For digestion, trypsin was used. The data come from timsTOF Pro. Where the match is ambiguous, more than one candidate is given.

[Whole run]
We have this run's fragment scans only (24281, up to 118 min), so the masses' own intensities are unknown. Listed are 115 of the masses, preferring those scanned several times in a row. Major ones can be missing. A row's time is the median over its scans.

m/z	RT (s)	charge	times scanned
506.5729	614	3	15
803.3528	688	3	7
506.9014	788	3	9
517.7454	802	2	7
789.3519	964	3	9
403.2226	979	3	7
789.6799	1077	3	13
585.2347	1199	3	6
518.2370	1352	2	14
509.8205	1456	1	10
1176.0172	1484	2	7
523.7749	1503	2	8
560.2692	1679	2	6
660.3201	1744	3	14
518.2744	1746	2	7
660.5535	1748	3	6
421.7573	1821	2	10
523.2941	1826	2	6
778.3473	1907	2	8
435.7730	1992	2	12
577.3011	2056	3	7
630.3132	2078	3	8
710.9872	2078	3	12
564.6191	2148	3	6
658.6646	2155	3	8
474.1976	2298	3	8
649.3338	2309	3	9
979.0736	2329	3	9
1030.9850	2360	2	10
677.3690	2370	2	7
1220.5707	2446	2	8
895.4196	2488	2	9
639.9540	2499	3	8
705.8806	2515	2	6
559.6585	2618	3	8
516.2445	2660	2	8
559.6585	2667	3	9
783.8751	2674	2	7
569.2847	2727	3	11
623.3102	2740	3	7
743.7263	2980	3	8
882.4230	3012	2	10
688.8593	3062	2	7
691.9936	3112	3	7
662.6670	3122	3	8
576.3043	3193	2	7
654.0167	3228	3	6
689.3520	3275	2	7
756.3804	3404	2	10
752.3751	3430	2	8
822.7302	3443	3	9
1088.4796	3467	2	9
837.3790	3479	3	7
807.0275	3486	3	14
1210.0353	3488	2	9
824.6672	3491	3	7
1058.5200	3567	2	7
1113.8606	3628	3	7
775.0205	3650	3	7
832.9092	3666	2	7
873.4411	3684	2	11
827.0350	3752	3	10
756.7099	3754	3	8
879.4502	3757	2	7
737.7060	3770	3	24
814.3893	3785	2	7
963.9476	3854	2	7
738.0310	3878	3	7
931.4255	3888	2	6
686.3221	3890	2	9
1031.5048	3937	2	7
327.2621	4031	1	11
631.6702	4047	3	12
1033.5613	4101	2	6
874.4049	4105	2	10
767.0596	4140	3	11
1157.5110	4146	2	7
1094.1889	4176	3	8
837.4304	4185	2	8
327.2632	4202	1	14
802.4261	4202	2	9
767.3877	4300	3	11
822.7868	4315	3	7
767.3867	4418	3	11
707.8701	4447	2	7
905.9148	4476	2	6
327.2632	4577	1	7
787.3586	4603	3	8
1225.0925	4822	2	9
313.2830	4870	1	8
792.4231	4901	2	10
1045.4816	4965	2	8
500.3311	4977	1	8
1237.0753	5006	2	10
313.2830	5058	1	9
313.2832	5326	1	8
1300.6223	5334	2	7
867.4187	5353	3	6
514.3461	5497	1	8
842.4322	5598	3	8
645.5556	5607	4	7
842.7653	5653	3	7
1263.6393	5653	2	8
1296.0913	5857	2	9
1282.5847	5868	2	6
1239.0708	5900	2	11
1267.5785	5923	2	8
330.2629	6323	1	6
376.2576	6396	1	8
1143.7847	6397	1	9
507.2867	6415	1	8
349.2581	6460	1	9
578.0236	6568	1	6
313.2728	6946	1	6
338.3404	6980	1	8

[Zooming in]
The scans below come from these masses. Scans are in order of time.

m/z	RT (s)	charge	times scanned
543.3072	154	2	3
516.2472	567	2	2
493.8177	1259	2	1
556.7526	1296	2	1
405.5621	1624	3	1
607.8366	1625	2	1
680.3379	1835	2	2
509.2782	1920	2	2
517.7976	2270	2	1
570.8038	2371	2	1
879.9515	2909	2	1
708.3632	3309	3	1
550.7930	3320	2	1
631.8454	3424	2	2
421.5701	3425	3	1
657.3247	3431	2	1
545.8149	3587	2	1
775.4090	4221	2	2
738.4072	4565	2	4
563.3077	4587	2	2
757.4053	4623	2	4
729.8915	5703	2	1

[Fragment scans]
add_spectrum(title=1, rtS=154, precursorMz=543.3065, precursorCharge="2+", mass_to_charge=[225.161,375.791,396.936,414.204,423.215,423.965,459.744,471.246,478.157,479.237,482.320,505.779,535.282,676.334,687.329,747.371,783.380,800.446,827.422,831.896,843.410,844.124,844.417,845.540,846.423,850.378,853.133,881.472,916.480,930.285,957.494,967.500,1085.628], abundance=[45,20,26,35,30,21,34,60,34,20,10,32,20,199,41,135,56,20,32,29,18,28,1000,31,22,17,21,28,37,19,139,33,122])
Interpreted peaks:
225.161 b2-NH3
414.204 y8-NH3++
676.334 y6
747.371 y7
844.417 y8
957.494 y9
Proposed peptide: KLPASQQASR (prob. 90%)

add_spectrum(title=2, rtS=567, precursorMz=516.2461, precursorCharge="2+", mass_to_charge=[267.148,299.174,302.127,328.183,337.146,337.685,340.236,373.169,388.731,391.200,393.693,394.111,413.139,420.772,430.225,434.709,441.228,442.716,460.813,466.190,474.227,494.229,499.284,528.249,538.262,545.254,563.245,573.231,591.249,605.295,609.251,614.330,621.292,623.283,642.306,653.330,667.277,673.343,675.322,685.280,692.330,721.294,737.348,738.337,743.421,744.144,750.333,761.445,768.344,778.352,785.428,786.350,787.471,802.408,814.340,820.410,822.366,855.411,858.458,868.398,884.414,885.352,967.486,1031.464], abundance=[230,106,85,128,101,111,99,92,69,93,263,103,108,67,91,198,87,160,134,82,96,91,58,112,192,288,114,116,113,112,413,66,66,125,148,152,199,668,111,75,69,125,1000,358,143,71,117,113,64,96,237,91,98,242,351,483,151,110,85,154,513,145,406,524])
Interpreted peaks:
267.148 a2
430.225 y4-CH4SO
442.716 y7++
494.229 y4
538.262 b4
545.254 y5-CH4SO
591.249 y5-H2O
609.251 y5
737.348 y6
786.350 a6
814.340 b6
884.414 y7
Proposed peptide: FFKDM(+15.99)EAK (prob. 98%)

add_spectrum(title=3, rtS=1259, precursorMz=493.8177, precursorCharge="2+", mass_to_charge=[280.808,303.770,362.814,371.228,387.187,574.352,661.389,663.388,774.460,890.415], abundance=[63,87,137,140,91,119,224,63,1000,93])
Interpreted peaks:
371.228 internal ELK
387.187 internal LSGE
574.352 y5
661.389 y6
774.460 y7
Proposed peptide: VILSGELKK (prob. 90%)

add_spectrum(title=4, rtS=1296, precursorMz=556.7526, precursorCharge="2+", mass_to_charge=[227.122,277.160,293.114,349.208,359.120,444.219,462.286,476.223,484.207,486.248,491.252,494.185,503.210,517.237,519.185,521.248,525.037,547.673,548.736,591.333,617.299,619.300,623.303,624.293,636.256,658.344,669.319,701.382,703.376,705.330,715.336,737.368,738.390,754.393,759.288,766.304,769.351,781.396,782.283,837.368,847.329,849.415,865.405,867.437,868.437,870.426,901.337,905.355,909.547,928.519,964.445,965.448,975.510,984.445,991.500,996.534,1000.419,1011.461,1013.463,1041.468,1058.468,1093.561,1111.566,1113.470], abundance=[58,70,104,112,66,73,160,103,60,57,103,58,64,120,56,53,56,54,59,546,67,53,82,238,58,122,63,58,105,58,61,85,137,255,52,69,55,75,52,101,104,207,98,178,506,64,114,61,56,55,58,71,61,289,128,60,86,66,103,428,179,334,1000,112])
Interpreted peaks:
349.208 y3
359.120 b4
462.286 y4
484.207 y8-NH3++
521.248 y9++
591.333 y5
737.368 y6-NH3
754.393 y6
984.445 y8
1041.468 y9
Proposed peptide: AGDDYELTTK (prob. 99%)

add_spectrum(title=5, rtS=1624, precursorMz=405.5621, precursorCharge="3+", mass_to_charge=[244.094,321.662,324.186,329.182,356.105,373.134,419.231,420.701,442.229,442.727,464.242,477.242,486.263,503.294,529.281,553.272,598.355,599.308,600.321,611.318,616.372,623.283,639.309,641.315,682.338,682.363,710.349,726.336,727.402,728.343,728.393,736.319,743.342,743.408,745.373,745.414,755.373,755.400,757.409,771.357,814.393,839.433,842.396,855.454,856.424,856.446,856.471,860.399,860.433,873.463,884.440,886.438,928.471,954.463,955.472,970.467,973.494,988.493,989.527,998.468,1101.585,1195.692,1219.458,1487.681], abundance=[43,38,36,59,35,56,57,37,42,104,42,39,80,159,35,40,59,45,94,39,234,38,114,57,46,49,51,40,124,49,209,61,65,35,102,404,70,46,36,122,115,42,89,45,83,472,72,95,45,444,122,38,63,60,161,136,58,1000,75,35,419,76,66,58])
Interpreted peaks:
324.186 b3-H2O
329.182 y3-H2O
373.134 internal DQE
486.263 y4-NH3
503.294 y4
598.355 y5-H2O
599.308 b5
616.372 y5
727.402 y6-H2O
728.393 y6-NH3
745.414 y6
855.454 y7-H2O
856.446 y7-NH3
873.463 y7
988.493 y8
1101.585 y9
Proposed peptide: ILDQELREAK (prob. 99%)

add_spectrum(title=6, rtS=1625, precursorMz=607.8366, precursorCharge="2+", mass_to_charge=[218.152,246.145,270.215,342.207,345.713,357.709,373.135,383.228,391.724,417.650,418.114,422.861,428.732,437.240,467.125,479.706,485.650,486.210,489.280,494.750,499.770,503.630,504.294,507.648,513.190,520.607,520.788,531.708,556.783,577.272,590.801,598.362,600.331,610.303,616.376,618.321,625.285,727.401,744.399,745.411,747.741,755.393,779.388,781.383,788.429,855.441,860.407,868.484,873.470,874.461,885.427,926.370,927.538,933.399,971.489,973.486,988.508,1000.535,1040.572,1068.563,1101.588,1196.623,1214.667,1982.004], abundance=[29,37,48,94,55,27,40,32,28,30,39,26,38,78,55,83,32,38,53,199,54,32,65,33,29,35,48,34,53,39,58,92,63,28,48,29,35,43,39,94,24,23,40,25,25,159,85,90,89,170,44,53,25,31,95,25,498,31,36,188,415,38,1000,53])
The same neutral mass as scan 5, in a different charge state and at about the same time. Recurring here: scan 5's y5, y6, y7, y8 and y9.
Interpreted peaks:
218.152 y2
342.207 b3
373.135 internal DQE
428.732 y7-NH3++
437.240 y7++
494.750 y8++
598.362 y5-H2O
616.376 y5
727.401 y6-H2O
745.411 y6
868.484 b7
873.470 y7
971.489 y8-NH3
988.508 y8
1040.572 a9
1068.563 b9
1101.588 y9
1214.667 parent
Proposed peptide: ILDQELREAK (prob. 99%)

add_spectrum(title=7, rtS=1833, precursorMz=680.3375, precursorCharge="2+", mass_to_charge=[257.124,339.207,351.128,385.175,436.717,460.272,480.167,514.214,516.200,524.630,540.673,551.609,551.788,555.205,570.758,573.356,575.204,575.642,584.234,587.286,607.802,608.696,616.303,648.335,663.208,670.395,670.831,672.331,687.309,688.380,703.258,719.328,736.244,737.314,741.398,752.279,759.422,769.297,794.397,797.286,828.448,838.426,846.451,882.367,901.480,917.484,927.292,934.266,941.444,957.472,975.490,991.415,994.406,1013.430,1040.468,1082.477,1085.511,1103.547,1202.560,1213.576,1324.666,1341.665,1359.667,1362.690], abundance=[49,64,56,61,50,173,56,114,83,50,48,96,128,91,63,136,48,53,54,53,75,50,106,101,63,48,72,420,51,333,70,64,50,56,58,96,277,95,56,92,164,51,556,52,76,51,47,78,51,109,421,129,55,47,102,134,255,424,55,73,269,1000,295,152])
Interpreted peaks:
257.124 b2
385.175 b3
460.272 y4
514.214 b4
573.356 y5
584.234 b5-NH3
607.802 y11-NH3++
616.303 y11++
688.380 y6
741.398 y7-H2O
759.422 y7
769.297 b7-H2O
828.448 y8-H2O
846.451 y8
957.472 y9-H2O
975.490 y9
1082.477 b10-H2O
1103.547 y10
1359.667 parent
Proposed peptide: QQQESADIEALK (prob. 99%)

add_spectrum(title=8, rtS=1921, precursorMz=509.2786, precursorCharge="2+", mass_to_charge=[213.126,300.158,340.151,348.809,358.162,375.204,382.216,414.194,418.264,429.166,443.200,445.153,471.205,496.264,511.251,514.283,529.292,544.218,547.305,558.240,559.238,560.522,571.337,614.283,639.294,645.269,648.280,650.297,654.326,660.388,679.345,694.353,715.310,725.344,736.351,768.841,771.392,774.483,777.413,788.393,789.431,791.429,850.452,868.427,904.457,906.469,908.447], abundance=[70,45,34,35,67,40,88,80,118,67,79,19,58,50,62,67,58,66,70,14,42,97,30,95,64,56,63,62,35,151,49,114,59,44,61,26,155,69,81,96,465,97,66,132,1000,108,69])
Interpreted peaks:
340.151 b3-H2O
358.162 b3
445.153 internal DEAE
558.240 b5
571.337 y5-H2O
645.269 b6
660.388 y6
789.431 y7
904.457 y8
Proposed peptide: LDEAESLLK (prob. 99%)

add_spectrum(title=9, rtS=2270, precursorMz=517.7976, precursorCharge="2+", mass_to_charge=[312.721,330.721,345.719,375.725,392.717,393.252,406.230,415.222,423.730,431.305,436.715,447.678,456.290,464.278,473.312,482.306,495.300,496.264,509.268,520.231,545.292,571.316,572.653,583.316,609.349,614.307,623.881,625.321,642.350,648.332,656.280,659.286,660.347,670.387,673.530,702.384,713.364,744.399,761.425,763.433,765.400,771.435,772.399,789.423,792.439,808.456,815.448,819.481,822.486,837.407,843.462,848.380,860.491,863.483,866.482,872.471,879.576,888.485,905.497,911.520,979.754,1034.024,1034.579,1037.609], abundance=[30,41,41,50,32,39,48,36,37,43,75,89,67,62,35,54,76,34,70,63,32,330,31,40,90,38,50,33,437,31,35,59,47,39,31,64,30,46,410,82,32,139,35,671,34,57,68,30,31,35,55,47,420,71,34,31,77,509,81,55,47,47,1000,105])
Interpreted peaks:
393.252 y3
456.290 b4
464.278 y4
571.316 b5
625.321 b6-NH3
642.350 b6
761.425 a7
765.400 y7
772.399 b7-NH3
789.423 b7
860.491 y8-H2O
888.485 b8
Proposed peptide: RLSVDAFVK (prob. 99%)

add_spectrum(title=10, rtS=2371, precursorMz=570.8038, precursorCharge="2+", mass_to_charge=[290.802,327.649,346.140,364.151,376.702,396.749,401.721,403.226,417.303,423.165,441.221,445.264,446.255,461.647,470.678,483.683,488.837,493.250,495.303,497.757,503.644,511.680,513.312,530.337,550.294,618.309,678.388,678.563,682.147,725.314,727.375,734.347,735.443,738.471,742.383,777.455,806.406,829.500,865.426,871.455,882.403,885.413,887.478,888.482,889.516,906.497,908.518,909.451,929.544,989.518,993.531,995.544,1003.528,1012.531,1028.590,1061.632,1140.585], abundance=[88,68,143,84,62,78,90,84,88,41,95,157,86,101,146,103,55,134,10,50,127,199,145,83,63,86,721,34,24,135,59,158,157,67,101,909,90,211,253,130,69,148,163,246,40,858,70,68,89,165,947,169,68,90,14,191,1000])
Interpreted peaks:
346.140 b3-H2O
364.151 b3
497.757 b8++
513.312 y4-H2O
678.388 y5
725.314 b6
777.455 y6
888.482 y7-H2O
906.497 y7
993.531 y8
Proposed peptide: FSEVFDRIK (prob. 99%)

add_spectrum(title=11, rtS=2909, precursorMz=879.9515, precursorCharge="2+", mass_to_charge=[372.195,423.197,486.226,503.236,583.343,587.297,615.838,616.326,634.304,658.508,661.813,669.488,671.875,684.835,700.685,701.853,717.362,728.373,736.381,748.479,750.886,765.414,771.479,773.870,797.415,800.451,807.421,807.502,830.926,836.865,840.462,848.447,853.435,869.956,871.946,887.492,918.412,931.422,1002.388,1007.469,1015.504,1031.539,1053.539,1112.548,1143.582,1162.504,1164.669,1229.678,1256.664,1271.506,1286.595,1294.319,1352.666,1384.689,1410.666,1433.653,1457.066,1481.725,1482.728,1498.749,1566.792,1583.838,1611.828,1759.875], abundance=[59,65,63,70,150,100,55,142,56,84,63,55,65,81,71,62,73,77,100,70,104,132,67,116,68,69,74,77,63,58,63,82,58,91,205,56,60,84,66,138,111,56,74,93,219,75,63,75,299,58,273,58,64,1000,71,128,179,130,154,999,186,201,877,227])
Interpreted peaks:
486.226 y4-NH3
503.236 y4
583.343 b5
616.326 y5
773.870 y12++
797.415 b13-H2O++
1015.504 b8
1143.582 b9
1256.664 b10
1286.595 y10-H2O
1384.689 b11
1433.653 y11
1481.725 b12-NH3
1482.728 y12-CH4SO
1498.749 b12
1583.838 a13
1611.828 b13
Proposed peptide: VLIEQM(+15.99)REQIQNIE (prob. 99%)

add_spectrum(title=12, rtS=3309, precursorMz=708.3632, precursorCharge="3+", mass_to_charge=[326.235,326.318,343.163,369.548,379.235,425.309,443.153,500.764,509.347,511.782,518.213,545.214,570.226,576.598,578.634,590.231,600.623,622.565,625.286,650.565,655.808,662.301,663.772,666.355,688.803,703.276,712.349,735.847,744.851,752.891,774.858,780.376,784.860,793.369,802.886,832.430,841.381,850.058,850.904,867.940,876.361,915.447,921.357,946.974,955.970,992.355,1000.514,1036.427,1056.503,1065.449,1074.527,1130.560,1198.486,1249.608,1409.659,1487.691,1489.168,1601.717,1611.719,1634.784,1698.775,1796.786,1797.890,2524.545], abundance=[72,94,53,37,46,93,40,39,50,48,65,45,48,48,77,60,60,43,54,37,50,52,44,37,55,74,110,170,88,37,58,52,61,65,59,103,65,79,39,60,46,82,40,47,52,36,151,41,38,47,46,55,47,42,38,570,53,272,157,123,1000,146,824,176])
Interpreted peaks:
425.309 b4
500.764 y8++
735.847 y12-NH3++
802.886 b14-NH3++
841.381 y14-NH3++
946.974 y16-H2O++
955.970 y16++
1000.514 y8
1487.691 y12
1601.717 y13
1634.784 y14-CH4SO
1698.775 y14
Proposed peptide: IVIVPNPNM(+15.99)ETPHYEVVR (prob. 90%)

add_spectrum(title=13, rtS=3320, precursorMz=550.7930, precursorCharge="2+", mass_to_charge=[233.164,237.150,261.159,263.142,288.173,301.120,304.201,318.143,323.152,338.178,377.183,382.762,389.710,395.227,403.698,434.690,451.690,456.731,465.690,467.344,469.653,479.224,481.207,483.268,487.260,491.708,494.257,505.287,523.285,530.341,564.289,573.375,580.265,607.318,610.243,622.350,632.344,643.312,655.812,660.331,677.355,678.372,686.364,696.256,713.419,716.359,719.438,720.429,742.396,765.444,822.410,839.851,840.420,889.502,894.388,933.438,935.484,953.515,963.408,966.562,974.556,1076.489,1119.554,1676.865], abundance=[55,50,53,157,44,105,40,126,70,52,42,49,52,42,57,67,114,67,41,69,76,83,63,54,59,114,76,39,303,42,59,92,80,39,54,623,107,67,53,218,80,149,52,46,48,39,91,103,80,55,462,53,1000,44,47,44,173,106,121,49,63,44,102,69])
Interpreted peaks:
233.164 a2
261.159 b2
479.224 b3
481.207 internal W(+31.99)VY
523.285 y4
622.350 y5
822.410 b6-H2O
840.420 b6
953.515 y7
Proposed peptide: FLW(+31.99)VYVNK (prob. 90%)

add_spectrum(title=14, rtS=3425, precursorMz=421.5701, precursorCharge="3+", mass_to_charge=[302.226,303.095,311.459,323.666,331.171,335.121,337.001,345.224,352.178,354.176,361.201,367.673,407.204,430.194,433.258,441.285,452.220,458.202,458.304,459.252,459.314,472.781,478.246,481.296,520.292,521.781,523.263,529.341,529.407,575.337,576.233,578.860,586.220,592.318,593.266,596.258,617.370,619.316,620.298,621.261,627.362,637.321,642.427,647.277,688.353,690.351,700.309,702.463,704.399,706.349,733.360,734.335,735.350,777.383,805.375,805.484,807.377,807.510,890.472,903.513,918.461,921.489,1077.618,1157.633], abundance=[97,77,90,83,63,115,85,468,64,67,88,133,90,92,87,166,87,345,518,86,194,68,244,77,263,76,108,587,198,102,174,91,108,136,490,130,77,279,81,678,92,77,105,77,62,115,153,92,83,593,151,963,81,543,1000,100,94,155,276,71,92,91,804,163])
Interpreted peaks:
345.224 y3
367.673 b6++
458.304 y4
472.781 y8-NH3++
481.296 y8++
529.341 y5
593.266 a5
621.261 b5
642.427 y6
706.349 a6
734.335 b6
777.383 a7
805.375 b7
805.484 y7
918.461 b8
Proposed peptide: DADRYLALIGR (prob. 90%)

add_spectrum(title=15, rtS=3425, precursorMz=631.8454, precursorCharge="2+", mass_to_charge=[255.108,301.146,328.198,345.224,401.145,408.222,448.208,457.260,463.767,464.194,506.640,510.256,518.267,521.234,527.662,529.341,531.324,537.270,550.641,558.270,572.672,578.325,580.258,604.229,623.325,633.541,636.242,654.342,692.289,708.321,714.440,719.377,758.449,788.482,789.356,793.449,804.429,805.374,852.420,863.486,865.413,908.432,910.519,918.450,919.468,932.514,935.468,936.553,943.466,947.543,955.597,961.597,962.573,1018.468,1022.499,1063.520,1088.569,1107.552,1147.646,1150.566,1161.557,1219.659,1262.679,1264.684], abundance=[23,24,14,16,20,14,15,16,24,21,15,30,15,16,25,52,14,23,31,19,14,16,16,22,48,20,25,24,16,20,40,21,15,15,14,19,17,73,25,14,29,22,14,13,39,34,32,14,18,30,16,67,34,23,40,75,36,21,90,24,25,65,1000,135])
Same neutral mass as scan 14, in a different charge state and at about the same time. Shared peaks include scan 14's b7, b8, y3 and y5.
Interpreted peaks:
328.198 y3-NH3
345.224 y3
529.341 y5
604.229 b5-NH3
623.325 parent-NH3++
788.482 y7-NH3
805.374 b7
918.450 b8
961.597 y8
1088.569 b10
1147.646 y10
1262.679 parent
Proposed peptide: DADRYLALIGR (prob. 99%)

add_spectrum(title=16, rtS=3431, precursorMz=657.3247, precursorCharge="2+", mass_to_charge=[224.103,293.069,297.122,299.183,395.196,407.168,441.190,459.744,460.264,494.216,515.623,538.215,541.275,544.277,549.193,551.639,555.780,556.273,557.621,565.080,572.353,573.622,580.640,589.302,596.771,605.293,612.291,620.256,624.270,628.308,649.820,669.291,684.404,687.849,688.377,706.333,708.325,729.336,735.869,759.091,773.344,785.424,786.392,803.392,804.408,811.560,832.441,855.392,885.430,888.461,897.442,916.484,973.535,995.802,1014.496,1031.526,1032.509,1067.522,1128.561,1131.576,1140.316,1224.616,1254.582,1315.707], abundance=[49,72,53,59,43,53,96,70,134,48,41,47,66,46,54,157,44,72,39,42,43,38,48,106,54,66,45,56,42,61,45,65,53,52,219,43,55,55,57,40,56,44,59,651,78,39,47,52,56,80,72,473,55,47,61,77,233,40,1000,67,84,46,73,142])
Interpreted peaks:
460.264 y3
494.216 b5-NH3
555.780 y9-H2O++
556.273 y9-NH3++
589.302 y4
688.377 y5
708.325 b7-NH3
786.392 y6-NH3
803.392 y6
916.484 y7
1014.496 y8-NH3
1031.526 y8
1128.561 y9
1224.616 y10-H2O
Proposed peptide: ANPDIDVEWVR (prob. 99%)

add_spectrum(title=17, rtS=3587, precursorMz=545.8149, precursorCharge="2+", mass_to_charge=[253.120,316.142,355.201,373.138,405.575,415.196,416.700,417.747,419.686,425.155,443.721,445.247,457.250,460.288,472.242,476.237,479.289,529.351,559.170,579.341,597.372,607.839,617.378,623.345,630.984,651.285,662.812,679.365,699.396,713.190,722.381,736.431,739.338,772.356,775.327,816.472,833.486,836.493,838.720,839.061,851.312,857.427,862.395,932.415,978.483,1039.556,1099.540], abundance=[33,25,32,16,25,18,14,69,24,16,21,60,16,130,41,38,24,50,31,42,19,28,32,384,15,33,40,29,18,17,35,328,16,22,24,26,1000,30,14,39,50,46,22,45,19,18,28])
Interpreted peaks:
355.201 b4
445.247 internal PIYA
460.288 y4
623.345 y5
736.431 y6
816.472 y7-NH3
833.486 y7
Proposed peptide: SGLPIYALTR (prob. 90%)

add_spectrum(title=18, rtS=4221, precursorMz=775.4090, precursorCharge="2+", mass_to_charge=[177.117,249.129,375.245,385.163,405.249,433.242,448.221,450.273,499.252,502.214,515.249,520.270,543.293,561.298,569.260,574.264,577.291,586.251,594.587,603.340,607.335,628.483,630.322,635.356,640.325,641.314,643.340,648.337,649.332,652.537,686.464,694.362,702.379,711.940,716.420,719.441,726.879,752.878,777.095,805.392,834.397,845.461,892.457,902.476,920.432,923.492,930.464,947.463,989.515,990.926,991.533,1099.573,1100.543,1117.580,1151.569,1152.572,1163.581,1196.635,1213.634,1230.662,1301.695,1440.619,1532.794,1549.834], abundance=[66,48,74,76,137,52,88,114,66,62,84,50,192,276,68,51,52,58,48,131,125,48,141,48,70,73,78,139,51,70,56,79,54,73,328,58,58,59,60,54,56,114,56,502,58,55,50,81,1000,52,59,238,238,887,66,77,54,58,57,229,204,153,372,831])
Interpreted peaks:
405.249 a4
433.242 b4
543.293 b5-H2O
561.298 b5
603.340 y5
630.322 b6-H2O
648.337 b6
716.420 y6
834.397 b8
845.461 y7
902.476 y8
930.464 b9-NH3
947.463 b9
989.515 y9
1099.573 y10-H2O
1100.543 y10-NH3
1117.580 y10
1213.634 y11-NH3
1230.662 y11
1301.695 y12
Proposed peptide: FTALQSGEIDILSR (prob. 99%)

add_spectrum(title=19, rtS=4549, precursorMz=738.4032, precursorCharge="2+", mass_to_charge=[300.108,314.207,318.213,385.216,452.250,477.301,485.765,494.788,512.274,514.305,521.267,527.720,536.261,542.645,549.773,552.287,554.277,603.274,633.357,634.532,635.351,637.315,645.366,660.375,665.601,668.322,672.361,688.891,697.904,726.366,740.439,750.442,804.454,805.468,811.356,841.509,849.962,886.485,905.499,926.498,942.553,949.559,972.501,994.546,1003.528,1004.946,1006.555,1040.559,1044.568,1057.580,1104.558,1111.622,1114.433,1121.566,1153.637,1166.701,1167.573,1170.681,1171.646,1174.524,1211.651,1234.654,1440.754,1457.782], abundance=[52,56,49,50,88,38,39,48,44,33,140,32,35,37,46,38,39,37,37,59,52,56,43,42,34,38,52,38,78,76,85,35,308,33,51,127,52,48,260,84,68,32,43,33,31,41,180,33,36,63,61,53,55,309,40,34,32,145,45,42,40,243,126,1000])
Interpreted peaks:
452.250 b4-H2O
521.267 y5
552.287 y11-H2O++
554.277 b5-NH3
804.454 y8
905.499 y9
942.553 y10-CH4SO
994.546 b10-H2O
1006.555 y10
1057.580 y11-CH4SO
1104.558 y11-NH3
1121.566 y11
1234.654 y12
Proposed peptide: QILDTTGLLGM(+15.99)IGK (prob. 90%)

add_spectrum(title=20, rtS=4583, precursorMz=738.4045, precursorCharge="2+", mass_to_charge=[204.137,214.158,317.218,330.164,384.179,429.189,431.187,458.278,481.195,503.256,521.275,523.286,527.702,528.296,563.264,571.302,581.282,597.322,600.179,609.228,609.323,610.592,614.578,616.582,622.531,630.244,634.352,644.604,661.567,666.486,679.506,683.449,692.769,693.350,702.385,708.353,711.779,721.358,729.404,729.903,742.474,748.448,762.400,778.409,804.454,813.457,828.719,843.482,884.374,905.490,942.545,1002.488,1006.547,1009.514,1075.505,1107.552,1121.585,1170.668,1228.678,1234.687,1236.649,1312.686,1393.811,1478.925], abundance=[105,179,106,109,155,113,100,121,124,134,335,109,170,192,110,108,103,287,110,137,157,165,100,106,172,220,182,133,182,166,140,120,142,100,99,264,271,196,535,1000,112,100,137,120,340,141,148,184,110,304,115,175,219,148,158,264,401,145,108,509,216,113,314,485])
The same precursor as scan 19. Shared peaks include scan 19's y5, y8, y10 and y11.
Interpreted peaks:
204.137 y2
214.158 a2
317.218 y3
330.164 internal LDT
521.275 y5
571.302 b5
609.323 y12-NH3++
634.352 y6
729.404 parent-H2O++
729.903 parent-NH3++
804.454 y8
1006.547 y10
1121.585 y11
1170.668 y12-CH4SO
1234.687 y12
1312.686 b13-NH3
Proposed peptide: QILDTTGLLGM(+15.99)IGK (prob. 99%)

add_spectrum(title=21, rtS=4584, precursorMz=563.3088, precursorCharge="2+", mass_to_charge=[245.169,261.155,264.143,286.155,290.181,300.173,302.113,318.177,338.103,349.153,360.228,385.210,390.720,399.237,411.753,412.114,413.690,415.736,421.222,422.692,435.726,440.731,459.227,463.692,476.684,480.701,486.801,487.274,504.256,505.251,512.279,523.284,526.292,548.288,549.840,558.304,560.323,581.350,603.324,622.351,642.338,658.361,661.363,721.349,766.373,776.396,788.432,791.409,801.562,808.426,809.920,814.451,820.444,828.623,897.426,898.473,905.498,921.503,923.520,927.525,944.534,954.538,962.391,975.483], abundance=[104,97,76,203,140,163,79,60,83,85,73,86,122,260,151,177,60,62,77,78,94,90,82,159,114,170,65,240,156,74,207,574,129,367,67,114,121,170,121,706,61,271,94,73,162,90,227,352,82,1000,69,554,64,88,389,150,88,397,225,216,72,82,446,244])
Relative to scan 13, this peptide measures about 25.03 Da heavier. Shared peaks include scan 13's y4 and y5. Shifted by that mass: that scan's b3 to 504.256.
Interpreted peaks:
261.155 y2
290.181 a2
300.173 b2-H2O
318.177 b2
360.228 y3
399.237 internal LWV
504.256 b3
523.284 y4
603.324 b4
622.351 y5
766.373 b5
791.409 y6-NH3
808.426 y6
921.503 y7
Proposed peptide: (+57.02)-FLWVYVNK (prob. 85%)

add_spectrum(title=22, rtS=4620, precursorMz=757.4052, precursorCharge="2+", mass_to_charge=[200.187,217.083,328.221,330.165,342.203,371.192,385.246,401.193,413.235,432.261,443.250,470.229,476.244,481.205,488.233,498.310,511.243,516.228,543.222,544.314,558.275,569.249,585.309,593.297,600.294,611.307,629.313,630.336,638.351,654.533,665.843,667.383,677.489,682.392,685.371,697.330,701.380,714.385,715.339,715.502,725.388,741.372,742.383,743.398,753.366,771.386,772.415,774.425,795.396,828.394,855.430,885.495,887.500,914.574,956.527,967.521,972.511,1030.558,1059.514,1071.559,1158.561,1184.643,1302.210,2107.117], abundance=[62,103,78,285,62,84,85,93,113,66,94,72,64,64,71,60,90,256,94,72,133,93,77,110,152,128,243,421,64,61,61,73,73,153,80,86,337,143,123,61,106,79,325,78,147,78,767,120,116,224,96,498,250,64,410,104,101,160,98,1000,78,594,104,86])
Interpreted peaks:
217.083 b2
330.165 b3
342.203 internal LID
371.192 internal DAIA
413.235 internal LIDA
443.250 b4
558.275 b5
611.307 b6-H2O
629.313 b6
630.336 y6
701.380 y7
742.383 b7
772.415 y8
885.495 y9
956.527 y10
1071.559 y11
1184.643 y12
Proposed peptide: SELIDAIAASADIPK (prob. 99%)

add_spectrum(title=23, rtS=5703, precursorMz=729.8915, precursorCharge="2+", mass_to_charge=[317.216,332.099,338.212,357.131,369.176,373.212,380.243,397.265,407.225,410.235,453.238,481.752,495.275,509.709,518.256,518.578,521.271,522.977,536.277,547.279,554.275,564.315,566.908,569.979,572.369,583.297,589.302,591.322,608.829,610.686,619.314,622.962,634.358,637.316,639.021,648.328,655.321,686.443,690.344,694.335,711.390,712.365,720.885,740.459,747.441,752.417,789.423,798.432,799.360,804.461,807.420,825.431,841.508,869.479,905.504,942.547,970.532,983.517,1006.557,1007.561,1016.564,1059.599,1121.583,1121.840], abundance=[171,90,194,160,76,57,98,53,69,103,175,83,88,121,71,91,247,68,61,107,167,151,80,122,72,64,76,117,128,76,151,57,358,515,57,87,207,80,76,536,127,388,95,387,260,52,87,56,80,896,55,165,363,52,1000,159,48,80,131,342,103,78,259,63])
Relative to scan 19, this peptide measures about 17.02 Da lighter. The peaks in common include that scan's y5, y8, y9, y10 and y11.
Interpreted peaks:
317.216 y3
338.212 b3
453.238 b4
495.275 y10-NH3++
521.271 y5
536.277 b5-H2O
554.275 b5
608.829 y12-H2O++
634.358 y6
637.316 b6-H2O
655.321 b6
694.335 b7-H2O
720.885 parent-H2O++
740.459 y8-CH4SO
747.441 y7
804.461 y8
807.420 b8-H2O
825.431 b8
841.508 y9-CH4SO
905.504 y9
1006.557 y10
1121.583 y11
Proposed peptide: (-17.03)-QILDTTGLLGM(+15.99)IGK (prob. 99%)

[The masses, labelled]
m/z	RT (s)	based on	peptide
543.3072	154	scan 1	KLPASQQASR
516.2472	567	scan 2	FFKDM(+15.99)EAK
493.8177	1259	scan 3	VILSGELKK
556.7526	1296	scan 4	AGDDYELTTK
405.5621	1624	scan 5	ILDQELREAK
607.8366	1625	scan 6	ILDQELREAK
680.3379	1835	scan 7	QQQESADIEALK
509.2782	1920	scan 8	LDEAESLLK
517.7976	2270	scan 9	RLSVDAFVK
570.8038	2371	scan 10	FSEVFDRIK
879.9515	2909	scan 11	VLIEQM(+15.99)REQIQNIE
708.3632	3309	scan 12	IVIVPNPNM(+15.99)ETPHYEVVR
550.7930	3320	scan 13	FLW(+31.99)VYVNK
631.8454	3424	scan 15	DADRYLALIGR
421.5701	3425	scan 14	DADRYLALIGR
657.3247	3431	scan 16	ANPDIDVEWVR
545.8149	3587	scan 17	SGLPIYALTR
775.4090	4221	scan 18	FTALQSGEIDILSR
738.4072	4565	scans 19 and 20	QILDTTGLLGM(+15.99)IGK
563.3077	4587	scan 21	(+57.02)-FLWVYVNK
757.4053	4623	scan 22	SELIDAIAASADIPK
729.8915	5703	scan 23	(-17.03)-QILDTTGLLGM(+15.99)IGK